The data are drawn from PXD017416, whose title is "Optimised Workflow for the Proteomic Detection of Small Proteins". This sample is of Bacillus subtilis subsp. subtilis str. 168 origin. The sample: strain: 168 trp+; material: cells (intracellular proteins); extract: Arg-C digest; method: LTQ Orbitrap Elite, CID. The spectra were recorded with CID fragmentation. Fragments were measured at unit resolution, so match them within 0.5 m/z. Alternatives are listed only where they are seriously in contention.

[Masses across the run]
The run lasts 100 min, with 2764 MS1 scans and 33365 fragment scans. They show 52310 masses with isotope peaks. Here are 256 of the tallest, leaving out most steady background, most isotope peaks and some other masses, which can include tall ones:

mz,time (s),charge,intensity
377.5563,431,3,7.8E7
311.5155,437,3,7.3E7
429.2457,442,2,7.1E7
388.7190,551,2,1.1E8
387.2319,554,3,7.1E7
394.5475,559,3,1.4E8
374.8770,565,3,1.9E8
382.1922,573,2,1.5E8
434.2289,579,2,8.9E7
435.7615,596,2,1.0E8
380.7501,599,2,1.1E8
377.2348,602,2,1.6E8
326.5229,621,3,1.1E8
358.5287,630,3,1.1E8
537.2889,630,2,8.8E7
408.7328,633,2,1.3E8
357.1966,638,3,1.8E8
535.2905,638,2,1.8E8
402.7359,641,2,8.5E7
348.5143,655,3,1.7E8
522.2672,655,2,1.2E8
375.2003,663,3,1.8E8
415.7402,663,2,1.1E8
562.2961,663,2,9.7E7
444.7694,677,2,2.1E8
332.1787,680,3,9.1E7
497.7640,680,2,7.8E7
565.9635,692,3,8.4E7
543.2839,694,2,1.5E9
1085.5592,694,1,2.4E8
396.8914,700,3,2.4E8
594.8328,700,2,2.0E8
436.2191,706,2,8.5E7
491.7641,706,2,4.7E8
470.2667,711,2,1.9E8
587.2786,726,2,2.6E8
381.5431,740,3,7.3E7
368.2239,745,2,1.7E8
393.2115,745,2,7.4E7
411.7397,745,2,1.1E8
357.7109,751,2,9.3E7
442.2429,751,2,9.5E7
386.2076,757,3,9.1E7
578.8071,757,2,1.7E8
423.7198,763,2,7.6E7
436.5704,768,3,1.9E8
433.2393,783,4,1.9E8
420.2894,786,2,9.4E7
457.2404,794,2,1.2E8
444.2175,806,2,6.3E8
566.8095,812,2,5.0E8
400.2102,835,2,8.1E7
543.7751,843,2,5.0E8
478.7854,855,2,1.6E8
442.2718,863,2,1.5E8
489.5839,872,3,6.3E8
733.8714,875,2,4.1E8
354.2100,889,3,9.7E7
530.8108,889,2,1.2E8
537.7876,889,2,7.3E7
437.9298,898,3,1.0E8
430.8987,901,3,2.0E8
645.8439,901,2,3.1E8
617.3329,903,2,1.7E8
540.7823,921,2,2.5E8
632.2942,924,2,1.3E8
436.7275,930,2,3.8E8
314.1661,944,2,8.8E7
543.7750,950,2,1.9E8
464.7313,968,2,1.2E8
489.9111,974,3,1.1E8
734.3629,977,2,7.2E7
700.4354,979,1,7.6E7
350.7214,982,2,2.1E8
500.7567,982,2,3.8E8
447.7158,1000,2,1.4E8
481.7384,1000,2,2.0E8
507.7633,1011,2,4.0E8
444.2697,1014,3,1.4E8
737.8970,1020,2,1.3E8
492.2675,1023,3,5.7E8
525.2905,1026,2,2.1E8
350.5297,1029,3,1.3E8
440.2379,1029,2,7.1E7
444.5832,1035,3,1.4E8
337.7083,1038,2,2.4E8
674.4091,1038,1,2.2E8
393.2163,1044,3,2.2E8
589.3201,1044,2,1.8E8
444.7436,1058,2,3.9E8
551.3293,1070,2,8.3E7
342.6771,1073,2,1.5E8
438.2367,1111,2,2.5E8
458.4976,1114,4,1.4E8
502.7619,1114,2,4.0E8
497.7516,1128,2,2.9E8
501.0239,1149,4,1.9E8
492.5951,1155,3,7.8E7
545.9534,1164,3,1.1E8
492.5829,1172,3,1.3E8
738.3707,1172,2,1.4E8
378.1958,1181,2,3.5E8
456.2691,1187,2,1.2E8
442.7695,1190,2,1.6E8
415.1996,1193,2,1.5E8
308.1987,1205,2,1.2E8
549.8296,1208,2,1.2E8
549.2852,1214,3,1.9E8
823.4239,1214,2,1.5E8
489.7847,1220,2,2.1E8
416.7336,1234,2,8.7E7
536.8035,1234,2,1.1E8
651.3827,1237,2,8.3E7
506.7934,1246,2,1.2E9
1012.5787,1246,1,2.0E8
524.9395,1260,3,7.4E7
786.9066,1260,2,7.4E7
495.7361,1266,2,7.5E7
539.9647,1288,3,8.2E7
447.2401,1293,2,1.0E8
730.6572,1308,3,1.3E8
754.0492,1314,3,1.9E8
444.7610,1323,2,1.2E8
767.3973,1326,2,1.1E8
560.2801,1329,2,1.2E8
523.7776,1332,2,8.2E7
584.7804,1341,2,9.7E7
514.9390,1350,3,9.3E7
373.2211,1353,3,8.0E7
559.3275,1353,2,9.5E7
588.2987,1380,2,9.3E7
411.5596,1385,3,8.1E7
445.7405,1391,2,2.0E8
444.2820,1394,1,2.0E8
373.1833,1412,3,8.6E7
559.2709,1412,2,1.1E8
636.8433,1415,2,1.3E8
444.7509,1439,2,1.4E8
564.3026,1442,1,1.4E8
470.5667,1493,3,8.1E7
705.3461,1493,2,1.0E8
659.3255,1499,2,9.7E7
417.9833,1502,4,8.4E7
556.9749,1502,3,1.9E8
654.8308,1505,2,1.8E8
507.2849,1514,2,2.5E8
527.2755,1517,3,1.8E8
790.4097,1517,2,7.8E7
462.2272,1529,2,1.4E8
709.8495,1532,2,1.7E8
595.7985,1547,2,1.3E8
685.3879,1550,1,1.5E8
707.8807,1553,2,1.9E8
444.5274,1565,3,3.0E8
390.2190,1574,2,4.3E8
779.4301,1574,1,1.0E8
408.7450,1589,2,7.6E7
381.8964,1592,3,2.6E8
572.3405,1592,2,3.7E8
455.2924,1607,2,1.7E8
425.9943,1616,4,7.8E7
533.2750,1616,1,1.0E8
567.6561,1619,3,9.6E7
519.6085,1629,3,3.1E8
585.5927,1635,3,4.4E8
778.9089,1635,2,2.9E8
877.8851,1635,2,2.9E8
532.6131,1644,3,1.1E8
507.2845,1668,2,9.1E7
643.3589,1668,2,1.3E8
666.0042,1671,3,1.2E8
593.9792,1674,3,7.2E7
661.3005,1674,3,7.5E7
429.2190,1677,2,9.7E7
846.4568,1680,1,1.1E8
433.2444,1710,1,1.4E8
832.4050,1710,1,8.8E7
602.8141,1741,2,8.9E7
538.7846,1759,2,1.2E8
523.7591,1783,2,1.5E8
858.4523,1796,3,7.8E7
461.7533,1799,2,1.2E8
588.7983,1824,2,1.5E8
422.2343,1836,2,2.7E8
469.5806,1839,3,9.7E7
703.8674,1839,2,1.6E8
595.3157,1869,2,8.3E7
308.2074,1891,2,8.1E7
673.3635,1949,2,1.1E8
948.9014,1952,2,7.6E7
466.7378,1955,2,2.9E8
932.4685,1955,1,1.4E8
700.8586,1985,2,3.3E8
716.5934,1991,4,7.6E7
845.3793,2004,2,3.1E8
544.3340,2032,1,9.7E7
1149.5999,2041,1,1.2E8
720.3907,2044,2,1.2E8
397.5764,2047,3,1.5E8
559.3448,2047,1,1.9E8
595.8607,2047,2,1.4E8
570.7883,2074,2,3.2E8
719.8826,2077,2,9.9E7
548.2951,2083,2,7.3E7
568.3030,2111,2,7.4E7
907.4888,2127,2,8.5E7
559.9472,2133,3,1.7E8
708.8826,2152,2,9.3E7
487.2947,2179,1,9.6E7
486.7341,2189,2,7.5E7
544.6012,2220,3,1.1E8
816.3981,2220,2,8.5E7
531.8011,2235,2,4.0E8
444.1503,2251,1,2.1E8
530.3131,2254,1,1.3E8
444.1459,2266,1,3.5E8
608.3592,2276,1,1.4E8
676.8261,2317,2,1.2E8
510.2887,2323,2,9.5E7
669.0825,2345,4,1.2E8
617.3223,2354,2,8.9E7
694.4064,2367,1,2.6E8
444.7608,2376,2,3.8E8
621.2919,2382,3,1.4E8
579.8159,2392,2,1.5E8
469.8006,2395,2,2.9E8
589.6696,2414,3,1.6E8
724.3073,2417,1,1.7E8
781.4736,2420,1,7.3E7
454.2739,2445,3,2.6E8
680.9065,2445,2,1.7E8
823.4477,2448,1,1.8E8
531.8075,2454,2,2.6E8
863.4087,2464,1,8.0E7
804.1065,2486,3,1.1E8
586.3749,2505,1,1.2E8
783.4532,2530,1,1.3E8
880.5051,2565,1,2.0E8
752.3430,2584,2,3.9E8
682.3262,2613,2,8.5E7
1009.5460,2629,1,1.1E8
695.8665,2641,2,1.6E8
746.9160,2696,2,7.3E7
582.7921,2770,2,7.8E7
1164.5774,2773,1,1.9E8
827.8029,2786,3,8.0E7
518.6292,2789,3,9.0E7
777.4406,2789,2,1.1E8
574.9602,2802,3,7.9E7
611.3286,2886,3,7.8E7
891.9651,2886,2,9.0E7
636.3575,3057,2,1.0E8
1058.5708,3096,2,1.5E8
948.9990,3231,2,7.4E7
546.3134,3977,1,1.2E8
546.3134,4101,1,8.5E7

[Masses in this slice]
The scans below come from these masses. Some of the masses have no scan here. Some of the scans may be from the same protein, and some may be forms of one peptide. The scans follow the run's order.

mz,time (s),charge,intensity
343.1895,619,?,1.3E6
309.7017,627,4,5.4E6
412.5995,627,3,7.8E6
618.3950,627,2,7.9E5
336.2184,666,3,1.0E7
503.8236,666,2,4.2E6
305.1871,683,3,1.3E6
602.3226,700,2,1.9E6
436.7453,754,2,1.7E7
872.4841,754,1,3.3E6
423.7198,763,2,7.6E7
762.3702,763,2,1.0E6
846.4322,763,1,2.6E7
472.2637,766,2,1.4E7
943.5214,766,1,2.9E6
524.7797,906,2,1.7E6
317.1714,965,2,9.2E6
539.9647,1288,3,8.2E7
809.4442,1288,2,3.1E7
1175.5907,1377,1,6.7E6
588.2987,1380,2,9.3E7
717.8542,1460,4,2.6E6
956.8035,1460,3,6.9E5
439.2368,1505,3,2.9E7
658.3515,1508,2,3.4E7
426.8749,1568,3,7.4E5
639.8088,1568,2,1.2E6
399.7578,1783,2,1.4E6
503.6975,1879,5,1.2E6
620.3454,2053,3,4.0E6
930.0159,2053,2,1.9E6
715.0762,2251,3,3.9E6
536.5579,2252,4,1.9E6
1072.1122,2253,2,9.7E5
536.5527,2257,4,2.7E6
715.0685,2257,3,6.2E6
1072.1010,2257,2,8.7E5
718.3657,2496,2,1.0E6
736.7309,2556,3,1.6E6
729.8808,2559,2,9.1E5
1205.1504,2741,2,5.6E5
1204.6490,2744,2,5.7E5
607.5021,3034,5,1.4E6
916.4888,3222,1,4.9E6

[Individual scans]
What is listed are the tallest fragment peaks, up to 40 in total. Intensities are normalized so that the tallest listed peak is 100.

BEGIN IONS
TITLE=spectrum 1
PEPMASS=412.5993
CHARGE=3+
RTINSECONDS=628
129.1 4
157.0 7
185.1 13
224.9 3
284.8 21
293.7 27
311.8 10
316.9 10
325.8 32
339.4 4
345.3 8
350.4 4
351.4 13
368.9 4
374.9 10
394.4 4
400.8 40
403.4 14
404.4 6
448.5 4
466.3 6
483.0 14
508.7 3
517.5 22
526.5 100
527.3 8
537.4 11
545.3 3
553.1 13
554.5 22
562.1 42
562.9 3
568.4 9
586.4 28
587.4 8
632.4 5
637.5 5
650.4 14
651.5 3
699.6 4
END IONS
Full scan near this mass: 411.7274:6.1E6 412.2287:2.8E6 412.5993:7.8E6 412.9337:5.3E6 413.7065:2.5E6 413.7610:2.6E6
Peak assignments:
y1-H2O: 129.1
b2: 185.1
y5-H2O(2+): 284.8
y5(2+): 293.7
b6(2+): 325.8
y6(2+): 350.4
y9(3+): 351.4
y8(2+): 483.0
y9-H2O(2+): 517.5
y9(2+): 526.5
b5: 537.4
b10(2+): 545.3
y10(2+): 562.1
y5-H2O: 568.4
y5: 586.4
y5 13C: 587.4
b6-H2O: 632.4
b6: 650.4
b6 13C: 651.5
y6: 699.6
Call: LASHKLPIKTK [99%]

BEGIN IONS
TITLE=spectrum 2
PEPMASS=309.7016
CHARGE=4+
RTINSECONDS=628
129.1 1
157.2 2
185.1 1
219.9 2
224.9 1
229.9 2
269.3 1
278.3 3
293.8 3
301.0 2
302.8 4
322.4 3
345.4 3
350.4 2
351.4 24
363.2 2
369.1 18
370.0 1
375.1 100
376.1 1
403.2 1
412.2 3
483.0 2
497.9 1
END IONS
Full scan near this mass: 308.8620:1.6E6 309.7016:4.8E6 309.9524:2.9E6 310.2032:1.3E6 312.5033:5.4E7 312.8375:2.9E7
Same neutral mass as scan 1, at another charge and at about the same time. Recurring here: that scan's y5(2+), y8(2+) and y9(3+).
Peak assignments:
y5(2+): 293.8
y8(3+): 322.4
y9(3+): 351.4
y10-H2O(3+): 369.1
y10(3+): 375.1
y8(2+): 483.0
Call: LASHKLPIKTK [99%]

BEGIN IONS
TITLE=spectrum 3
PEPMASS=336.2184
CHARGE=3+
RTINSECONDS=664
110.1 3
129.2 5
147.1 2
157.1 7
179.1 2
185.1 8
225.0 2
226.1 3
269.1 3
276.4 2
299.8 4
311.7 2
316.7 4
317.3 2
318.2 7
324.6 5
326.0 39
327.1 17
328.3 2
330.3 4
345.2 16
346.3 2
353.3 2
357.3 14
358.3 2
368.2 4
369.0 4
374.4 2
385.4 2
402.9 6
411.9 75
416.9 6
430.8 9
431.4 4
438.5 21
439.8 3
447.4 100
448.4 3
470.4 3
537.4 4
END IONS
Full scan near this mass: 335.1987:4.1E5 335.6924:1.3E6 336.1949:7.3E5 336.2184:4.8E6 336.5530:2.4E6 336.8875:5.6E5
Relative to scan 1, the neutral mass is about 229.14 Da lighter. The peaks in common include scan 1's b2, b5 and b6(2+). Shifted by that mass, divided by the ion's charge: scan 1's b10(2+) to 430.8 (b8(2+) here), y5 to 357.3 (y3 here), y6 to 470.4 (y4 here), y9(2+) to 411.9 (y7(2+) here), y10(2+) to 447.4 (y8(2+) here).
Peak assignments:
imm(H): 110.1
y1: 147.1
b2: 185.1
y5(2+): 299.8
b6(2+): 326.0
y3: 357.3
y3 13C: 358.3
b7(2+): 374.4
y7(2+): 411.9
b8(2+): 430.8
y8-H2O(2+): 438.5
y8(2+): 447.4
y4: 470.4
b5: 537.4
Call: LASHKLPIK [99%]

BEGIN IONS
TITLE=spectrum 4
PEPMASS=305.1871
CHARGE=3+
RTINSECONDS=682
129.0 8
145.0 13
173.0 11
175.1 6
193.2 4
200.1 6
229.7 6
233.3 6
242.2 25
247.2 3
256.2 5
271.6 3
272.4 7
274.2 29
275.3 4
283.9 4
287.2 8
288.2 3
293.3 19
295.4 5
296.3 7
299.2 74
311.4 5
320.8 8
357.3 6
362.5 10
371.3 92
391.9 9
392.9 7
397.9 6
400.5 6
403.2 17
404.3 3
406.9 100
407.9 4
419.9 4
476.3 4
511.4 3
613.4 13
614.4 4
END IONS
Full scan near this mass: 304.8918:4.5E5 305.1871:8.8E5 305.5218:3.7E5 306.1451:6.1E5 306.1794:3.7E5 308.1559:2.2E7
Peak assignments:
a2: 145.0
b2: 173.0
y1: 175.1
y2: 274.2
parent-H2O(3+): 299.2
b6(2+): 320.8
y6(2+): 371.3
y3: 403.2
y3 13C: 404.3
y7(2+): 406.9
b5: 511.4
y5: 613.4
y5 13C: 614.4
Call: TAKPLEVR [99%]

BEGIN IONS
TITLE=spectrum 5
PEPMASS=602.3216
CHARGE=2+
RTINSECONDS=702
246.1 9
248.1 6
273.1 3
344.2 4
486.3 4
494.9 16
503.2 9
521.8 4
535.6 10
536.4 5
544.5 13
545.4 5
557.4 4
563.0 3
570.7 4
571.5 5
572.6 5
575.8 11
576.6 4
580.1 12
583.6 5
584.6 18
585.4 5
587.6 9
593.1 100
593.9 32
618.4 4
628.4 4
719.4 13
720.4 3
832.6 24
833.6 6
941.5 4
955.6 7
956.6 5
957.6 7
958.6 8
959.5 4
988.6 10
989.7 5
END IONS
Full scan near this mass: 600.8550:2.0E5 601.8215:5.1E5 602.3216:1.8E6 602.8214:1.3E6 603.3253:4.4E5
Peak assignments:
y2: 246.1
b3: 273.1
a4: 344.2
y4-NH3: 486.3
y9(2+): 494.9
y4: 503.2
parent-H2O(2+): 593.1
y5: 618.4
y6: 719.4
y6 13C: 720.4
y7: 832.6
y7 13C: 833.6
b9-NH3: 941.5
b9: 958.6
b9 13C: 959.5
y9: 988.6
y9 13C: 989.7
Call: SQGVLTDKEAR [99%]

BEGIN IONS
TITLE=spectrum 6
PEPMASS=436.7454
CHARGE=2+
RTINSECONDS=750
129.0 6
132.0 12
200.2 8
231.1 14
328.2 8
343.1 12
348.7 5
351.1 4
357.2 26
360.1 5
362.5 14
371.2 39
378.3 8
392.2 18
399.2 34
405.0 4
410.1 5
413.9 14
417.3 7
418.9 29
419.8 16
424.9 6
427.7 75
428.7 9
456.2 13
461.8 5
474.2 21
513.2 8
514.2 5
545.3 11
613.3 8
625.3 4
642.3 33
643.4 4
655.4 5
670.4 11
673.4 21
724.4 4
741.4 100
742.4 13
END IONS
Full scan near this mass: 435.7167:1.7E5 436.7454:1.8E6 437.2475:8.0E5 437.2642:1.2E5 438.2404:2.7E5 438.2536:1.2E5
Peak assignments:
y1: 132.0
b2: 200.2
y2: 231.1
b3: 328.2
y3-NH3: 343.1
y3: 360.1
b8(2+) or a4: 371.2
y8-H2O(2+): 392.2
b4: 399.2
y4: 417.3
parent-H2O(2+): 427.7
b5: 456.2
y5: 474.2
b6: 513.2
y6: 545.3
b7-NH3: 625.3
b7: 642.3
b7 13C: 643.4
y7-H2O: 655.4
y7: 673.4
b8-NH3: 724.4
b8: 741.4
b8 13C: 742.4
Call: AKQAGGEVL [99%]

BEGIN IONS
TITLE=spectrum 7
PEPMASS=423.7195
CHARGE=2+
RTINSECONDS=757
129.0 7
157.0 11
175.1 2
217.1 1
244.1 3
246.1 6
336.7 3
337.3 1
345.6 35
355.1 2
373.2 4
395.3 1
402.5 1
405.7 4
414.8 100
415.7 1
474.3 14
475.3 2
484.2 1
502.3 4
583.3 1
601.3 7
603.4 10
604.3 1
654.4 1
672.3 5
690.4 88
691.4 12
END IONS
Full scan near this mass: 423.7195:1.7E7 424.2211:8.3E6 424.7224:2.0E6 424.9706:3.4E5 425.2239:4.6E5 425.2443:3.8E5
Peak assignments:
a2: 129.0
b2: 157.0
y1: 175.1
b3: 244.1
y2: 246.1
y6(2+): 345.6
b4-H2O: 355.1
b4: 373.2
parent-H2O(2+): 414.8
y4: 474.3
y4 13C: 475.3
b5: 502.3
b6: 601.3
y5: 603.4
y5 13C: 604.3
y6: 690.4
y6 13C: 691.4
Call: GVSEEVAR [99%]

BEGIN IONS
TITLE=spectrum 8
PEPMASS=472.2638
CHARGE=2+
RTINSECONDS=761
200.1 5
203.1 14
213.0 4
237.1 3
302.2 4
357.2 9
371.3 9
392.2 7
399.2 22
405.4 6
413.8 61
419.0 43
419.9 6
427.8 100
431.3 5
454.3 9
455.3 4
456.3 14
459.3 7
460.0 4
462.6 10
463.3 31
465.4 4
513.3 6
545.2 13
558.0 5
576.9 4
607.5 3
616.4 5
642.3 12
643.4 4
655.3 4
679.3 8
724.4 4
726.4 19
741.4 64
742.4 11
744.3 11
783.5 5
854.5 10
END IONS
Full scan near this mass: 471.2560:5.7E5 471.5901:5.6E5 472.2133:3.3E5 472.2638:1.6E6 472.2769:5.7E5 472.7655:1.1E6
Against scan 6, this peptide measures about 71.04 Da heavier. Recurring here: scan 6's b2, b4, b5, b6, b7 and b8. Moved by the same mass: scan 6's y1 to 203.1 (y2 here), y2 to 302.2 (y3 here), y3 to 431.3 (y4 here), y5 to 545.2 (y6 here), y6 to 616.4 (y7 here).
Peak assignments:
b2: 200.1
y2: 203.1
y3: 302.2
a4: 371.3
b4: 399.2
b9(2+) or y9-H2O(2+): 427.8
y4: 431.3
b5: 456.3
parent-H2O(2+): 463.3
b6: 513.3
y6: 545.2
y7: 616.4
b7: 642.3
b7 13C: 643.4
b8-NH3: 724.4
y8-H2O: 726.4
b8: 741.4
b8 13C: 742.4
y8: 744.3
b9: 854.5
Call: AKQAGGEVLA [99%]

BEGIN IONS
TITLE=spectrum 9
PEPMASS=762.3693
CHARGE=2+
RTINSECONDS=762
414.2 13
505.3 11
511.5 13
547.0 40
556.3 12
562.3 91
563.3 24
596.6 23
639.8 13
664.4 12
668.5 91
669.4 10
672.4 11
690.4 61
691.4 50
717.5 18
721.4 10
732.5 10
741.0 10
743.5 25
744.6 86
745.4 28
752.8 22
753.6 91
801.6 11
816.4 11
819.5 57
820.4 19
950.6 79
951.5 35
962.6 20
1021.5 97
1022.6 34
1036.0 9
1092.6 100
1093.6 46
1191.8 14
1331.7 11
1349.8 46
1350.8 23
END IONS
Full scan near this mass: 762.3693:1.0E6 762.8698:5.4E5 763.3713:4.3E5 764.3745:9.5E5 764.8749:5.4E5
Peak assignments:
b5-H2O: 414.2
y4: 505.3
y9(2+): 511.5
y10(2+): 547.0
b7-H2O: 556.3
y5: 562.3
y5 13C: 563.3
y11(2+): 596.6
y12(2+): 639.8
y13(2+): 668.5
y6-H2O: 672.4
y6: 690.4
parent-H2O(2+): 753.6
y7-H2O: 801.6
b9-H2O: 816.4
y7: 819.5
y7 13C: 820.4
y8: 950.6
y8 13C: 951.5
b10: 962.6
y9: 1021.5
y9 13C: 1022.6
y10: 1092.6
y10 13C: 1093.6
y11: 1191.8
b14-H2O: 1331.7
b14: 1349.8
b14 13C: 1350.8
Call: GMGSVAAMEKGSKDR [99%]

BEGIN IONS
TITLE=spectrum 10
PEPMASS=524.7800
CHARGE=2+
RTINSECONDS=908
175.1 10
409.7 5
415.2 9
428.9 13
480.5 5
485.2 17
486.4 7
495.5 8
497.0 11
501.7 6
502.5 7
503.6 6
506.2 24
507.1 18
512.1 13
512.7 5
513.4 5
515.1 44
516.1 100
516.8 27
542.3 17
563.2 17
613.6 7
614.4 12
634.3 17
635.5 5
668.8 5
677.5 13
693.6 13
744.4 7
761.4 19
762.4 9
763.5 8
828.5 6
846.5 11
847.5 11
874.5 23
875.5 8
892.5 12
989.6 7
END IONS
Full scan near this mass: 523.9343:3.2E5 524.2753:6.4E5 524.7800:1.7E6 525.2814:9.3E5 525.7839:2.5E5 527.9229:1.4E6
Peak assignments:
y1: 175.1
b3: 415.2
parent-H2O(2+): 516.1
y4: 563.2
b5: 614.4
y5: 634.3
y5 13C: 635.5
b6-NH3: 744.4
b6: 761.4
b6 13C: 762.4
a7: 846.5
b7: 874.5
y7: 892.5
Call: REEAQFIR [99%]

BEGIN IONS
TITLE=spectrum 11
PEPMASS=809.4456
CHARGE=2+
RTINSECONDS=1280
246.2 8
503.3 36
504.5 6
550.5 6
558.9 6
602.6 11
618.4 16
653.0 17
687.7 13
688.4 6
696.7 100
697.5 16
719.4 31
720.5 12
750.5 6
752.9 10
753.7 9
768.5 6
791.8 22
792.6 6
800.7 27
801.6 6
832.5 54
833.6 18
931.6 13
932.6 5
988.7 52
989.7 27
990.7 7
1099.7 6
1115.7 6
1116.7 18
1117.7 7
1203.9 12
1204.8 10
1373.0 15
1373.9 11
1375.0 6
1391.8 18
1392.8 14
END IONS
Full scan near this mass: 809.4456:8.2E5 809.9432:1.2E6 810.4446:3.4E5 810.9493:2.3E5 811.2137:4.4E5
Relative to scan 5, this peptide measures about 414.25 Da heavier. The peaks in common include scan 5's y2, y4, y5, y6, y7 and y9. Shifted by that mass: that scan's b9 to 1373.0 (b13 here).
Peak assignments:
y2: 246.2
y4: 503.3
y4 13C: 504.5
y10(2+): 558.9
y11(2+) or a6: 602.6
y5: 618.4
y12(2+): 653.0
y13(2+): 696.7
y6: 719.4
y6 13C: 720.5
y14(2+): 752.9
b8-H2O: 768.5
parent-H2O(2+): 800.7
y7: 832.5
y7 13C: 833.6
y8: 931.6
y8 13C: 932.6
y9: 988.7
y9 13C: 989.7
y10-NH3: 1099.7
b11: 1115.7
y10: 1116.7
y10 13C: 1117.7
y11: 1203.9
y11 13C: 1204.8
b13: 1373.0
b13 13C: 1373.9
y13: 1391.8
y13 13C: 1392.8
Call: IISTSQGVLTDKEAR [99%]

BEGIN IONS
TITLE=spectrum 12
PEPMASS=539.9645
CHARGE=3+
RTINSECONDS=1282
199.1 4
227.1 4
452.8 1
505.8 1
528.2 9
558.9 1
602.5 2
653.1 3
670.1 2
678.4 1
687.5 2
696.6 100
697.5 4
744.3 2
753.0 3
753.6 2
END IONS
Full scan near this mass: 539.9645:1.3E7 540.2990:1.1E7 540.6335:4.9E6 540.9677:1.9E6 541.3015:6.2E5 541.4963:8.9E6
The same neutral mass as scan 11, at another charge and at about the same time. The peaks in common include that scan's y12(2+), y13(2+) and y14(2+).
Peak assignments:
a2: 199.1
b2: 227.1
y11(2+): 602.5
y12(2+): 653.1
y13(2+): 696.6
y14(2+): 753.0
Call: IISTSQGVLTDKEAR [90%]

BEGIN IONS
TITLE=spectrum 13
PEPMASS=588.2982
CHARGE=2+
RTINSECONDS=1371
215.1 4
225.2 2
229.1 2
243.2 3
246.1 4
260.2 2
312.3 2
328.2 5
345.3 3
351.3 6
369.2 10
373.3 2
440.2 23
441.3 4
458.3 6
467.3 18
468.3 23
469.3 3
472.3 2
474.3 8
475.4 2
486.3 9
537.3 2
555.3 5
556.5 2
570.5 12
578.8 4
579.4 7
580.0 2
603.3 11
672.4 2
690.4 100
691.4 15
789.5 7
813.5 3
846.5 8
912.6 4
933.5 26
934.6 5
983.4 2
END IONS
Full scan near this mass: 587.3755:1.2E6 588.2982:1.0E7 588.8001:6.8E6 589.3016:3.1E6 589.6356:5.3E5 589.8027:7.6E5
Relative to scan 7, the neutral mass is about 329.16 Da heavier. Recurring here: scan 7's y2, y4, y5 and y6. Moved by the same mass: that scan's b2 to 486.3 (b5 here).
Peak assignments:
a2: 215.1
b2-H2O: 225.2
y2-NH3: 229.1
b2: 243.2
y2: 246.1
b3-H2O: 312.3
y3-NH3: 328.2
y3: 345.3
b4-H2O: 369.2
y9(2+): 467.3
b5-H2O: 468.3
y4: 474.3
y4 13C: 475.4
b5: 486.3
b6-H2O: 555.3
b6-H2O 13C: 556.5
parent-H2O(2+): 579.4
y5: 603.3
y6-H2O: 672.4
y6: 690.4
y6 13C: 691.4
y7: 789.5
b8-H2O: 813.5
y8: 846.5
b9-H2O: 912.6
y9: 933.5
y9 13C: 934.6
b10-H2O: 983.4
Call: EISGVSEEVAR [99%]

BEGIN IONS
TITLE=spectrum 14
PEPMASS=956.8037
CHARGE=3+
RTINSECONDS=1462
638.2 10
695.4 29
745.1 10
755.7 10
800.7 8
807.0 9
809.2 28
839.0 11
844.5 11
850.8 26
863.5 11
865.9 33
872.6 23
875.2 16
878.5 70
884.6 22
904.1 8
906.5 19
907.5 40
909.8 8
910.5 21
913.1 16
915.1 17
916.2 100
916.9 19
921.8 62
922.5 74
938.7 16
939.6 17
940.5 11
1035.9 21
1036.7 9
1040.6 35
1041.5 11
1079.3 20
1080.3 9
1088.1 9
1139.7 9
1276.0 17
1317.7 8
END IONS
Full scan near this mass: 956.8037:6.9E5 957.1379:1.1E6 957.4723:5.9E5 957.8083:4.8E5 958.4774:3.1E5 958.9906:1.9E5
Peak assignments:
b13(2+): 695.4
b14(2+): 745.1
b15(2+): 809.2
b16(2+): 865.9
y8: 910.5
y16(2+): 915.1
b17(2+): 916.2
b25(3+): 921.8
b10: 1040.6
b10 13C: 1041.5
b20(2+): 1088.1
y10: 1139.7
Call: MTGAGLRESHPHDVQITKESPNYTIS [90%]

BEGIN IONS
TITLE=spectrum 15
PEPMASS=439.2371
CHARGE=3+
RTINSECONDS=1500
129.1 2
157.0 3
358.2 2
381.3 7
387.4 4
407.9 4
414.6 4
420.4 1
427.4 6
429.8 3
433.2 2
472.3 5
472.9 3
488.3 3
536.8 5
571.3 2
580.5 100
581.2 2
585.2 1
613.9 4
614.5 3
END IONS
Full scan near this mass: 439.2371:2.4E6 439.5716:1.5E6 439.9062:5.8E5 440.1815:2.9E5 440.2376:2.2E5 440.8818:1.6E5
Peak assignments:
y7(2+): 407.9
y8(2+): 472.3
y4: 488.3
y9(2+): 536.8
y10(2+): 580.5
Call: GVSEEVAREALR [99%]

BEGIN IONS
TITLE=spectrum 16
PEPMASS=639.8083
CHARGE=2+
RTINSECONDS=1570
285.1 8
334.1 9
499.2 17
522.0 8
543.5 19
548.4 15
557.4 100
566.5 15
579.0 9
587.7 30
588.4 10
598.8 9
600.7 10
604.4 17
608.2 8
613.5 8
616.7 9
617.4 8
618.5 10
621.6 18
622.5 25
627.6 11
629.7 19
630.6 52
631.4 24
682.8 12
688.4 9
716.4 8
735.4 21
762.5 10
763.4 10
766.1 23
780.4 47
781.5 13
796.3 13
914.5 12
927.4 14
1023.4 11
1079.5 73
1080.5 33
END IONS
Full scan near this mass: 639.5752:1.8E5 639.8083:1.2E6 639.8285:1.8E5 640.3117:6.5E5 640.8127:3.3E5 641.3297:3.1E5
Peak assignments:
y4: 499.2
b11(2+): 557.4
y11(2+): 604.4
parent-H2O(2+): 630.6
y6: 735.4
b8: 780.4
b8 13C: 781.5
b9: 927.4
y10: 1079.5
y10 13C: 1080.5
Call: AKGGTEVHFGEF [99%]

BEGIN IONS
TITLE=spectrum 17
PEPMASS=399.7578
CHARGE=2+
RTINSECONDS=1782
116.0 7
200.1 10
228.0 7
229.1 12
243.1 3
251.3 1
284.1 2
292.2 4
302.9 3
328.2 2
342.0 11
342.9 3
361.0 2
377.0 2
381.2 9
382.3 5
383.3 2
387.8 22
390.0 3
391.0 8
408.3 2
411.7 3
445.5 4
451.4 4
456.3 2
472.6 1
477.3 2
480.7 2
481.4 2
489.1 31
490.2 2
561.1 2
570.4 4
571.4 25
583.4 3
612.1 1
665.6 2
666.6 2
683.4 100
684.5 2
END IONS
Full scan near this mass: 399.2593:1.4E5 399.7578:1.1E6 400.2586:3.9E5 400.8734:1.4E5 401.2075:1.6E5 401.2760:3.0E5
Peak assignments:
y1: 116.0
y2: 229.1
b5: 570.4
b6: 683.4
b6 13C: 684.5
Call: TLKLNIP [95%]

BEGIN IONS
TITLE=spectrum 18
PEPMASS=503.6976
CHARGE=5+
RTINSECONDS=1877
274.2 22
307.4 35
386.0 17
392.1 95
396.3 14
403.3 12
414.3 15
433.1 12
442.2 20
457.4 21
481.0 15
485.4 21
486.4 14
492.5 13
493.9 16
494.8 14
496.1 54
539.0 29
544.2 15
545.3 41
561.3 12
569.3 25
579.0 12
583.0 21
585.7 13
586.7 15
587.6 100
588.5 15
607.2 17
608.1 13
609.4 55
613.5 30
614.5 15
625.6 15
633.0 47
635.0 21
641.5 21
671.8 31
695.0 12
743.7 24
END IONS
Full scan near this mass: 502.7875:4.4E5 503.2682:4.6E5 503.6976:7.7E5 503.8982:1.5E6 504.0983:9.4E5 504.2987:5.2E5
Relative to scan 4, the neutral mass is about 1600.91 Da heavier. Shared peaks include scan 4's y2, y3 and y5.
Peak assignments:
y2: 274.2
y5(2+): 307.4
y3: 403.3
y13(3+): 496.1
y14(3+): 545.3
y10(2+): 587.6
y5: 613.5
y5 13C: 614.5
b6: 641.5
b12(2+): 671.8
y12(2+): 695.0
y13(2+): 743.7
Call: GGKVWIKIFPSKPYTAKPLEVR [99%]

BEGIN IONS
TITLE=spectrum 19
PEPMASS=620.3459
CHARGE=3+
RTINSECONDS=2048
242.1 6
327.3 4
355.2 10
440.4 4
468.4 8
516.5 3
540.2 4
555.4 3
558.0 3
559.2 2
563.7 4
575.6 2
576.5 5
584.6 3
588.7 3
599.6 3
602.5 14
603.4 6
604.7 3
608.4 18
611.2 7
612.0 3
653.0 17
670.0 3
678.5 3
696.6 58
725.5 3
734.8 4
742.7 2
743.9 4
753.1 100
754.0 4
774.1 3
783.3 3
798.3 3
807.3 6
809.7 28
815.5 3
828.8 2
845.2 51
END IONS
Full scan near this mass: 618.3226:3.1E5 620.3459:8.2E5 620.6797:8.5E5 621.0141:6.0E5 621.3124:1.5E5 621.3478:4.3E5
Against scan 11, the neutral mass is about 241.14 Da heavier. The peaks in common include scan 11's y12(2+), y13(2+) and y14(2+).
Peak assignments:
b3: 242.1
b4: 355.2
b5: 468.4
b6: 555.4
y11(2+): 602.5
y12(2+): 653.0
y13(2+): 696.6
b8-H2O: 725.5
y14(2+): 753.1
y15(2+): 809.7
y7-NH3: 815.5
y16(2+): 845.2
Call: GIAIISTSQGVLTDKEAR [99%]

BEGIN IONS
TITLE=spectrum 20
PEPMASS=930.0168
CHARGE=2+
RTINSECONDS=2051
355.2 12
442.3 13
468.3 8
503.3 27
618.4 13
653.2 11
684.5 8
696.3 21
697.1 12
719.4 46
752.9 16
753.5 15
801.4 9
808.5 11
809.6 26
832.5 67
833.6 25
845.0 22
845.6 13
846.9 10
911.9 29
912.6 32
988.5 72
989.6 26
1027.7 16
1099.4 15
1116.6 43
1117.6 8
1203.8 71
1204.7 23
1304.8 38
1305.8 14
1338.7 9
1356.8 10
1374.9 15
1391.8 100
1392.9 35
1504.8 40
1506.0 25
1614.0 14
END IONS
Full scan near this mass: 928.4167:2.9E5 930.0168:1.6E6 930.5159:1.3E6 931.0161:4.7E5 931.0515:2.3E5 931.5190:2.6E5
The same neutral mass as scan 19, in a different charge state and at about the same time. The peaks in common include scan 19's b4, b5, y12(2+), y13(2+), y14(2+), y15(2+) and y16(2+).
Peak assignments:
b4: 355.2
b5: 468.3
y4: 503.3
y5: 618.4
y12(2+): 653.2
y13(2+): 696.3
y6: 719.4
y14(2+): 752.9
y15(2+): 809.6
y7: 832.5
y7 13C: 833.6
y16(2+): 845.0
y9: 988.5
y9 13C: 989.6
b11: 1027.7
y10: 1116.6
y10 13C: 1117.6
y11: 1203.8
y11 13C: 1204.7
y12: 1304.8
y12 13C: 1305.8
b14-H2O: 1338.7
b14: 1356.8
y13: 1391.8
y13 13C: 1392.9
y14: 1504.8
y14 13C: 1506.0
b16: 1614.0
Call: GIAIISTSQGVLTDKEAR [99%]

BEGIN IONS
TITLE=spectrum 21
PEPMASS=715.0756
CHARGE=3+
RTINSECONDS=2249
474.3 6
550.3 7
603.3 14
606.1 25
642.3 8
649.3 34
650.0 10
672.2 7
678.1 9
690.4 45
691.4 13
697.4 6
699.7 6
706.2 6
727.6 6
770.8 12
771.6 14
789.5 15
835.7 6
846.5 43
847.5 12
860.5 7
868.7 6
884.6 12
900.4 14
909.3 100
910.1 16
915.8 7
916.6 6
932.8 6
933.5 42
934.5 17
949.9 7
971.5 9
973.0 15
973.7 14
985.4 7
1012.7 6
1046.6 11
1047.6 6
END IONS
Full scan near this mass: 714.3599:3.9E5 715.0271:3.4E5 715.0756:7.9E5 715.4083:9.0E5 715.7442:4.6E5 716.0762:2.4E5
Compared with scan 13, this peptide measures about 967.62 Da heavier. The peaks in common include scan 13's y4, y5, y6, y7, y8 and y9.
Peak assignments:
y4: 474.3
y5: 603.3
b11(2+): 606.1
y18(3+) or b12(2+): 649.3
b13(2+): 678.1
y6: 690.4
y6 13C: 691.4
b14(2+): 727.6
b15(2+): 770.8
y7: 789.5
b16(2+): 835.7
y8: 846.5
y8 13C: 847.5
y16(2+): 860.5
b17(2+) or y17-H2O(2+): 900.4
y17(2+): 909.3
y9: 933.5
y9 13C: 934.5
y18(2+): 973.0
y10: 1046.6
y10 13C: 1047.6
Call: VVKPGKVLFEISGVSEEVAR [99%]

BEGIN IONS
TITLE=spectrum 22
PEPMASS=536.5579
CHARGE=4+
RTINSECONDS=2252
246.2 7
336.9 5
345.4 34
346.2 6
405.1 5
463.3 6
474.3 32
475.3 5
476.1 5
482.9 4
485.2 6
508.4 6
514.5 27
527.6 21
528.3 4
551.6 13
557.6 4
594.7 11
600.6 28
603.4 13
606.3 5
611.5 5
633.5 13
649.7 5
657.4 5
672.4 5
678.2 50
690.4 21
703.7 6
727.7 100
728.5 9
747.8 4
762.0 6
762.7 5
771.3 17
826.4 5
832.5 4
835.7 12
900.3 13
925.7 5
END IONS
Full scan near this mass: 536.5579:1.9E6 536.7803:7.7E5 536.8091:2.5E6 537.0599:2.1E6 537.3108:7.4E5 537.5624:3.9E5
Same neutral mass as scan 21, in a different charge state and at about the same time. The peaks in common include that scan's b13(2+), b14(2+), b15(2+), b16(2+), y4, y5 and y6.
Peak assignments:
y2: 246.2
y3: 345.4
y4: 474.3
y4 13C: 475.3
b15(3+): 514.5
b17(3+) or y17-H2O(3+): 600.6
y5: 603.4
b18(3+): 633.5
b12(2+): 649.7
y6-H2O: 672.4
b13(2+): 678.2
y6: 690.4
b14(2+): 727.7
b15-H2O(2+): 762.0
b15(2+): 771.3
b16(2+): 835.7
b17(2+) or y17-H2O(2+): 900.3
Call: VVKPGKVLFEISGVSEEVAR [99%]

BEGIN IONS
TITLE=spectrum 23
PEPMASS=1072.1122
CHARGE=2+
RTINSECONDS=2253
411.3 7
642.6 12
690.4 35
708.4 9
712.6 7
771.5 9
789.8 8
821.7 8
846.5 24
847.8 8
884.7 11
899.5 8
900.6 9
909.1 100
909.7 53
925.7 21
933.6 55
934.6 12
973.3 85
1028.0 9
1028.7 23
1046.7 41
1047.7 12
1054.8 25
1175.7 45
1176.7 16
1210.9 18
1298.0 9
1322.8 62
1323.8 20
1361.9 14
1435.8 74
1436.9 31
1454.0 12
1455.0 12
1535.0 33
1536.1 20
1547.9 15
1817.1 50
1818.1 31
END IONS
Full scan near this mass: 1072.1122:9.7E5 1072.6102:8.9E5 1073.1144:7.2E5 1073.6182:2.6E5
The same neutral mass as scan 21, in a different charge state and at about the same time. Recurring here: scan 21's y6, y8, y9, y10, y17(2+) and y18(2+).
Peak assignments:
y6: 690.4
b7: 708.4
y7-H2O: 771.5
b8: 821.7
y8: 846.5
y17(2+): 909.1
y9: 933.6
y9 13C: 934.6
y18(2+): 973.3
y10-H2O: 1028.7
y10: 1046.7
y10 13C: 1047.7
y11: 1175.7
y11 13C: 1176.7
b11: 1210.9
b12: 1298.0
y12: 1322.8
y12 13C: 1323.8
y13: 1435.8
y13 13C: 1436.9
b14: 1454.0
b14 13C: 1455.0
y14: 1535.0
y14 13C: 1536.1
y17: 1817.1
y17 13C: 1818.1
Call: VVKPGKVLFEISGVSEEVAR [99%]

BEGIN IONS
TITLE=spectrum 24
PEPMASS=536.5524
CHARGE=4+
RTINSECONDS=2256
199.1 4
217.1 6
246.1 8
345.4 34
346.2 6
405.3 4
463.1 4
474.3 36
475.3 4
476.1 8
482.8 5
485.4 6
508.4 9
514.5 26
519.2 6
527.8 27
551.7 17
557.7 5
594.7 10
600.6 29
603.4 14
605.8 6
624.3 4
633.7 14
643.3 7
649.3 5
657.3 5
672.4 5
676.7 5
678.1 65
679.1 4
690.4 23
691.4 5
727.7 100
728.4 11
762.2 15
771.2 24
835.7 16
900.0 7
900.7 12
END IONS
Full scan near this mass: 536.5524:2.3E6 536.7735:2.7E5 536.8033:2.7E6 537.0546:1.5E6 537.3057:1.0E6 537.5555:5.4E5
The same precursor as scan 22 and at about the same time. Shared peaks include scan 22's b15(3+), b16(2+), b18(3+), y2, y3, y4, y5 and y6.
Peak assignments:
b2: 199.1
y2: 246.1
y3: 345.4
y4: 474.3
y4 13C: 475.3
b15(3+): 514.5
b17(3+) or y17-H2O(3+): 600.6
y5: 603.4
b18(3+): 633.7
y6-H2O: 672.4
b13(2+): 678.1
y6: 690.4
b14(2+): 727.7
b15-H2O(2+): 762.2
b15(2+): 771.2
b16(2+): 835.7
Call: VVKPGKVLFEISGVSEEVAR [99%]

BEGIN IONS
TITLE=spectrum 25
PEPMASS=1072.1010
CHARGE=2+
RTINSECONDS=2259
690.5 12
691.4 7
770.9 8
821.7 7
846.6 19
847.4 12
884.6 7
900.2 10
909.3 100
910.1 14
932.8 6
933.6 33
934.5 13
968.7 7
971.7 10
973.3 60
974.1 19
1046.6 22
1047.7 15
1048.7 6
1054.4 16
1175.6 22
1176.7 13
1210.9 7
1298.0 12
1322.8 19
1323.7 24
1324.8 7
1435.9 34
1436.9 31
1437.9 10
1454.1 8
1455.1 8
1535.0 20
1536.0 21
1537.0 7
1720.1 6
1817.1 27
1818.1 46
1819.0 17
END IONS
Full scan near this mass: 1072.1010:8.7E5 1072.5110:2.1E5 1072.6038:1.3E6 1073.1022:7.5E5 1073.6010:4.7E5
Same neutral mass as scan 21, at another charge and at about the same time. The peaks in common include that scan's y6, y8, y9, y10, y17(2+) and y18(2+).
Peak assignments:
y6: 690.5
b8: 821.7
y8: 846.6
y8 13C: 847.4
b17(2+) or y17-H2O(2+): 900.2
y17(2+): 909.3
y9: 933.6
y9 13C: 934.5
b9: 968.7
y18(2+): 973.3
y10: 1046.6
y10 13C: 1047.7
y11: 1175.6
y11 13C: 1176.7
b11: 1210.9
b12: 1298.0
y12: 1322.8
y13: 1435.9
y13 13C: 1436.9
b14: 1454.1
b14 13C: 1455.1
y14: 1535.0
y14 13C: 1536.0
y16: 1720.1
y17: 1817.1
Call: VVKPGKVLFEISGVSEEVAR [99%]

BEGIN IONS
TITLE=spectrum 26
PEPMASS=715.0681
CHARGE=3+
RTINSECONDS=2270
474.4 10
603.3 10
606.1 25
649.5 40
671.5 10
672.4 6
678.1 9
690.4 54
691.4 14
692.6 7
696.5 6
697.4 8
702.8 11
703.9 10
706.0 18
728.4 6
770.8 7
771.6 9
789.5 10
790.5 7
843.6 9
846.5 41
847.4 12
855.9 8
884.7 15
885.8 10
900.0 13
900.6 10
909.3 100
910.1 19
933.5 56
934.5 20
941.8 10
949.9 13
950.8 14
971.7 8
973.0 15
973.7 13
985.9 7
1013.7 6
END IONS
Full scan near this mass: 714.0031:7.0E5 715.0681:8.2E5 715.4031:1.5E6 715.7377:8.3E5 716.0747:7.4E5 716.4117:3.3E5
The same neutral mass as scan 24, at another charge and at about the same time. The peaks in common include scan 24's b13(2+), y4, y5 and y6.
Peak assignments:
y4: 474.4
y5: 603.3
b11(2+): 606.1
b12(2+): 649.5
b13(2+): 678.1
y6: 690.4
y6 13C: 691.4
y7: 789.5
y8: 846.5
y8 13C: 847.4
b17(2+) or y17-H2O(2+): 900.0
y17(2+): 909.3
y9: 933.5
y9 13C: 934.5
b18(2+): 949.9
b9-H2O: 950.8
y18(2+): 973.0
y19-H2O(2+): 1013.7
Call: VVKPGKVLFEISGVSEEVAR [99%]

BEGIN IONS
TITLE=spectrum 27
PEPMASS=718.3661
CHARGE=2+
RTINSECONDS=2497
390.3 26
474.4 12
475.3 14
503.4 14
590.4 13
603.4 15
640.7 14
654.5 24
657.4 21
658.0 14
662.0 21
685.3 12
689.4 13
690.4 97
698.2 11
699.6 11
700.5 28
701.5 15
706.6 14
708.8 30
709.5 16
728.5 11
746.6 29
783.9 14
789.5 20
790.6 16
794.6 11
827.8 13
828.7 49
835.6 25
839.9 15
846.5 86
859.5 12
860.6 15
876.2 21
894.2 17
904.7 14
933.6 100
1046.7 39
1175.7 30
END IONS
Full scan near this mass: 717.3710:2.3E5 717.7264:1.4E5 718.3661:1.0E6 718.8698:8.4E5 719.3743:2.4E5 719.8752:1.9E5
Against scan 13, the neutral mass is about 260.14 Da heavier. Shared peaks include scan 13's y4, y5, y6, y7, y8 and y9. Shifted by that mass: that scan's b2 to 503.4 (b4 here), b5 to 746.6 (b7 here).
Peak assignments:
b3: 390.3
y4: 474.4
a4: 475.3
b4: 503.4
b5: 590.4
y5: 603.4
y12(2+): 662.0
y6: 690.4
b7-H2O: 728.5
b7: 746.6
y7: 789.5
y8: 846.5
y9: 933.6
y10: 1046.7
y11: 1175.7
Call: LFEISGVSEEVAR [99%]

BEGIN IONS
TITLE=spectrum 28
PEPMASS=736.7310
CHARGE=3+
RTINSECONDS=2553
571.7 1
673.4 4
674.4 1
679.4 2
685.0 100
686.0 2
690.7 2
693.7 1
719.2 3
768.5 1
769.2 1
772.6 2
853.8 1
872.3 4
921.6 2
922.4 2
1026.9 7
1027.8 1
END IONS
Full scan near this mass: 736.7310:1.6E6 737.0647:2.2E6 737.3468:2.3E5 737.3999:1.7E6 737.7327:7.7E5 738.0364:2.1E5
Peak assignments:
y6: 673.4
y6 13C: 674.4
y18(3+): 685.0
b13(2+): 719.2
y15(2+): 872.3
y18(2+): 1026.9
Call: GVPIVNNEEDQKLVGIITNR [90%]

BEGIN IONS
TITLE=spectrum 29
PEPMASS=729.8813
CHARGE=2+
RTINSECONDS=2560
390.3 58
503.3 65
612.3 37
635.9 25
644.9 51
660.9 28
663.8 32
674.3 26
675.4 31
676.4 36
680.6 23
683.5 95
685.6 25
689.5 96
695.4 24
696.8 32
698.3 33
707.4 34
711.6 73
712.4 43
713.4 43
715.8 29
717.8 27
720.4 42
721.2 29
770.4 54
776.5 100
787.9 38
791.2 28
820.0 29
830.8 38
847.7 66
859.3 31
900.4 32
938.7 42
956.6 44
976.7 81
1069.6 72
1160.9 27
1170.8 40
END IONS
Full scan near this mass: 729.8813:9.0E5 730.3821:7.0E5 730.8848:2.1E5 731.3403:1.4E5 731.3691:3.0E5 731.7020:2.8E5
Peak assignments:
y3: 390.3
y4: 503.3
b6: 612.3
y11-H2O(2+): 635.9
y11(2+): 644.9
b7: 683.5
y5: 689.5
b8: 770.4
y6: 776.5
y7: 847.7
b9: 956.6
y8: 976.7
b10: 1069.6
y10: 1160.9
b11: 1170.8
Call: GIQALEASWITNR [99%]

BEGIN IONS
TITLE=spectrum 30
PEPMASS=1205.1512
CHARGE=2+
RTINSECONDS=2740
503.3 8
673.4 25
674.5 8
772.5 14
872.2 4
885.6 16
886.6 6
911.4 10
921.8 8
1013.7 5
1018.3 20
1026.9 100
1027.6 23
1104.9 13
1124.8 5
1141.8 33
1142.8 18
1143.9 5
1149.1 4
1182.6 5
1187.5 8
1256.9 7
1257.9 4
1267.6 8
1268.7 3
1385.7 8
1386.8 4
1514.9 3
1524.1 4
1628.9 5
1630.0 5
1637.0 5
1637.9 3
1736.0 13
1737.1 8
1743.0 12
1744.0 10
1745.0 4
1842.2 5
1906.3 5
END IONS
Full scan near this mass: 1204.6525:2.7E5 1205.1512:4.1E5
Peak assignments:
y4: 503.3
y6: 673.4
y6 13C: 674.5
y7: 772.5
y15(2+): 872.2
y8: 885.6
y8 13C: 886.6
y16(2+): 921.8
y9: 1013.7
y18(2+): 1026.9
y20(2+): 1104.9
y10-NH3: 1124.8
y10: 1141.8
y10 13C: 1142.8
y11: 1256.9
y11 13C: 1257.9
b12: 1267.6
b12 13C: 1268.7
y12: 1385.7
y12 13C: 1386.8
y13: 1514.9
y14: 1628.9
y14 13C: 1630.0
b15: 1637.0
b15 13C: 1637.9
b16: 1736.0
b16 13C: 1737.1
y15: 1743.0
y15 13C: 1744.0
y16: 1842.2
b18: 1906.3
Call: ISGVPIVNNEEDQKLVGIITNR selected as M+1 [95%]

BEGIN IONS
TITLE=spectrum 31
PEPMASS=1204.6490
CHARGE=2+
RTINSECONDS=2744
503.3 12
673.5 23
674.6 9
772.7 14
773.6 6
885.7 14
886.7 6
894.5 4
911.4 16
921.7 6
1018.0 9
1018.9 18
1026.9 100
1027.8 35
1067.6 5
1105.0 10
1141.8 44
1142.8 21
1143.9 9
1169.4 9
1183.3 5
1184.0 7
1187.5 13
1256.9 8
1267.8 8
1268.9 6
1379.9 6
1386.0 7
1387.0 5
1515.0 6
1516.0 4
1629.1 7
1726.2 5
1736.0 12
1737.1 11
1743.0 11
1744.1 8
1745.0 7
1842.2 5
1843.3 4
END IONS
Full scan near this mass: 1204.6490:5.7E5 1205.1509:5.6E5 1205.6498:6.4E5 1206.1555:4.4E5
Peak assignments:
y4: 503.3
y6: 673.5
y6 13C: 674.6
y7: 772.7
y7 13C: 773.6
y8: 885.7
y8 13C: 886.7
b9: 894.5
y16(2+): 921.7
y18-H2O(2+): 1018.0
y18(2+): 1026.9
y20(2+): 1105.0
y10: 1141.8
y10 13C: 1142.8
y11: 1256.9
b12: 1267.8
b12 13C: 1268.9
y12: 1386.0
y12 13C: 1387.0
y13: 1515.0
y13 13C: 1516.0
y14: 1629.1
y15-NH3: 1726.2
b16: 1736.0
b16 13C: 1737.1
y15: 1743.0
y15 13C: 1744.1
y16: 1842.2
y16 13C: 1843.3
Call: ISGVPIVNNEEDQKLVGIITNR [99%]

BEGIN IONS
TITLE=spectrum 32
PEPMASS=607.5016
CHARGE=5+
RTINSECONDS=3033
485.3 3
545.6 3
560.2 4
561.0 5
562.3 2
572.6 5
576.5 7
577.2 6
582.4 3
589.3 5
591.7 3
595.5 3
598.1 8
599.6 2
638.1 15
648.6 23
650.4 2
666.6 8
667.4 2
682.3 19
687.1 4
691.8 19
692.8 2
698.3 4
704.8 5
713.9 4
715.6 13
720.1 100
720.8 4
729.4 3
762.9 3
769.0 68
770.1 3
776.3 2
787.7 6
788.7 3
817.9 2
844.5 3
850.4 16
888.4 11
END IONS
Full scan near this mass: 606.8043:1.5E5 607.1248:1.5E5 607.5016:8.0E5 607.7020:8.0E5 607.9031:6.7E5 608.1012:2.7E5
Peak assignments: none
Call: none found

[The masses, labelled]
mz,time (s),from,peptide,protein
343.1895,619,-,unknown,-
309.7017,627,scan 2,LASHKLPIKTK,rplP
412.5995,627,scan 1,LASHKLPIKTK,rplP
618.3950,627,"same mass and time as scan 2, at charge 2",LASHKLPIKTK,rplP
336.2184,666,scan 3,LASHKLPIK,rplP
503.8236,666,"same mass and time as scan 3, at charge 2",LASHKLPIK,rplP
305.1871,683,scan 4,TAKPLEVR,rplP
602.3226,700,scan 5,SQGVLTDKEAR,rpsH
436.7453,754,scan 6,AKQAGGEVL,rpsH
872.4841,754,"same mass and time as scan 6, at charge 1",AKQAGGEVL,rpsH
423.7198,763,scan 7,GVSEEVAR,rplP
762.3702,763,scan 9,GMGSVAAMEKGSKDR,guaB
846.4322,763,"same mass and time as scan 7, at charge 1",GVSEEVAR,rplP
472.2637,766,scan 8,AKQAGGEVLA,rpsH
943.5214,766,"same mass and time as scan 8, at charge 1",AKQAGGEVLA,rpsH
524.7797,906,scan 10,REEAQFIR,guaB
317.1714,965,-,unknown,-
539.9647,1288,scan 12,IISTSQGVLTDKEAR,rpsH
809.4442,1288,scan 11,IISTSQGVLTDKEAR,rpsH
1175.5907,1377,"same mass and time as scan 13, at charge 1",EISGVSEEVAR,rplP
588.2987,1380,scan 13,EISGVSEEVAR,rplP
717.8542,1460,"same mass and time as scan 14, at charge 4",MTGAGLRESHPHDVQITKESPNYTIS,guaB
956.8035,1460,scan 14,MTGAGLRESHPHDVQITKESPNYTIS,guaB
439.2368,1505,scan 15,GVSEEVAREALR,rplP
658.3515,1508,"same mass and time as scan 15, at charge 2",GVSEEVAREALR,rplP
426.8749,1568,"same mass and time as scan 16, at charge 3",AKGGTEVHFGEF,rplP
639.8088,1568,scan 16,AKGGTEVHFGEF,rplP
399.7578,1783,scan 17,TLKLNIP,guaB
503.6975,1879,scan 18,GGKVWIKIFPSKPYTAKPLEVR,rplP
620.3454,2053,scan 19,GIAIISTSQGVLTDKEAR,rpsH
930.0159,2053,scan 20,GIAIISTSQGVLTDKEAR,rpsH
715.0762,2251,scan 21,VVKPGKVLFEISGVSEEVAR,rplP
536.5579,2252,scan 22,VVKPGKVLFEISGVSEEVAR,rplP
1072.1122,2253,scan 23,VVKPGKVLFEISGVSEEVAR,rplP
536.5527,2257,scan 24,VVKPGKVLFEISGVSEEVAR,rplP
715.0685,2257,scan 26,VVKPGKVLFEISGVSEEVAR,rplP
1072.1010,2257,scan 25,VVKPGKVLFEISGVSEEVAR,rplP
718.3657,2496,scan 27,LFEISGVSEEVAR,rplP
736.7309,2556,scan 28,GVPIVNNEEDQKLVGIITNR,guaB
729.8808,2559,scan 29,GIQALEASWITNR,rplP
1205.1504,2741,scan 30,ISGVPIVNNEEDQKLVGIITNR selected as M+1,guaB
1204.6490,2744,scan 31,ISGVPIVNNEEDQKLVGIITNR,guaB
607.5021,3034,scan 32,unknown,-
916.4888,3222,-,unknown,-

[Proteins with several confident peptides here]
- Scans 1, 2, 3, 4, 7, 13, 15, 16, 18, 21, 22, 23, 24, 25, 26, 27 and 29: 11 peptides of Large ribosomal subunit protein uL16 (rplP, P14577). These scans cover residues 21-45, 61-82 and 96-130 of its 144 residues.
- Scans 5, 6, 8, 11, 12, 19 and 20: 5 peptides of Small ribosomal subunit protein uS8 (rpsH, P12879). These scans cover residues 102-129 of its 132 residues.
- Scans 9, 10, 14, 17, 28, 30 and 31: 6 peptides of Inosine-5'-monophosphate dehydrogenase (guaB, P21879). These scans cover residues 39-45, 120-141, 390-404 and 455-488 of its 488 residues.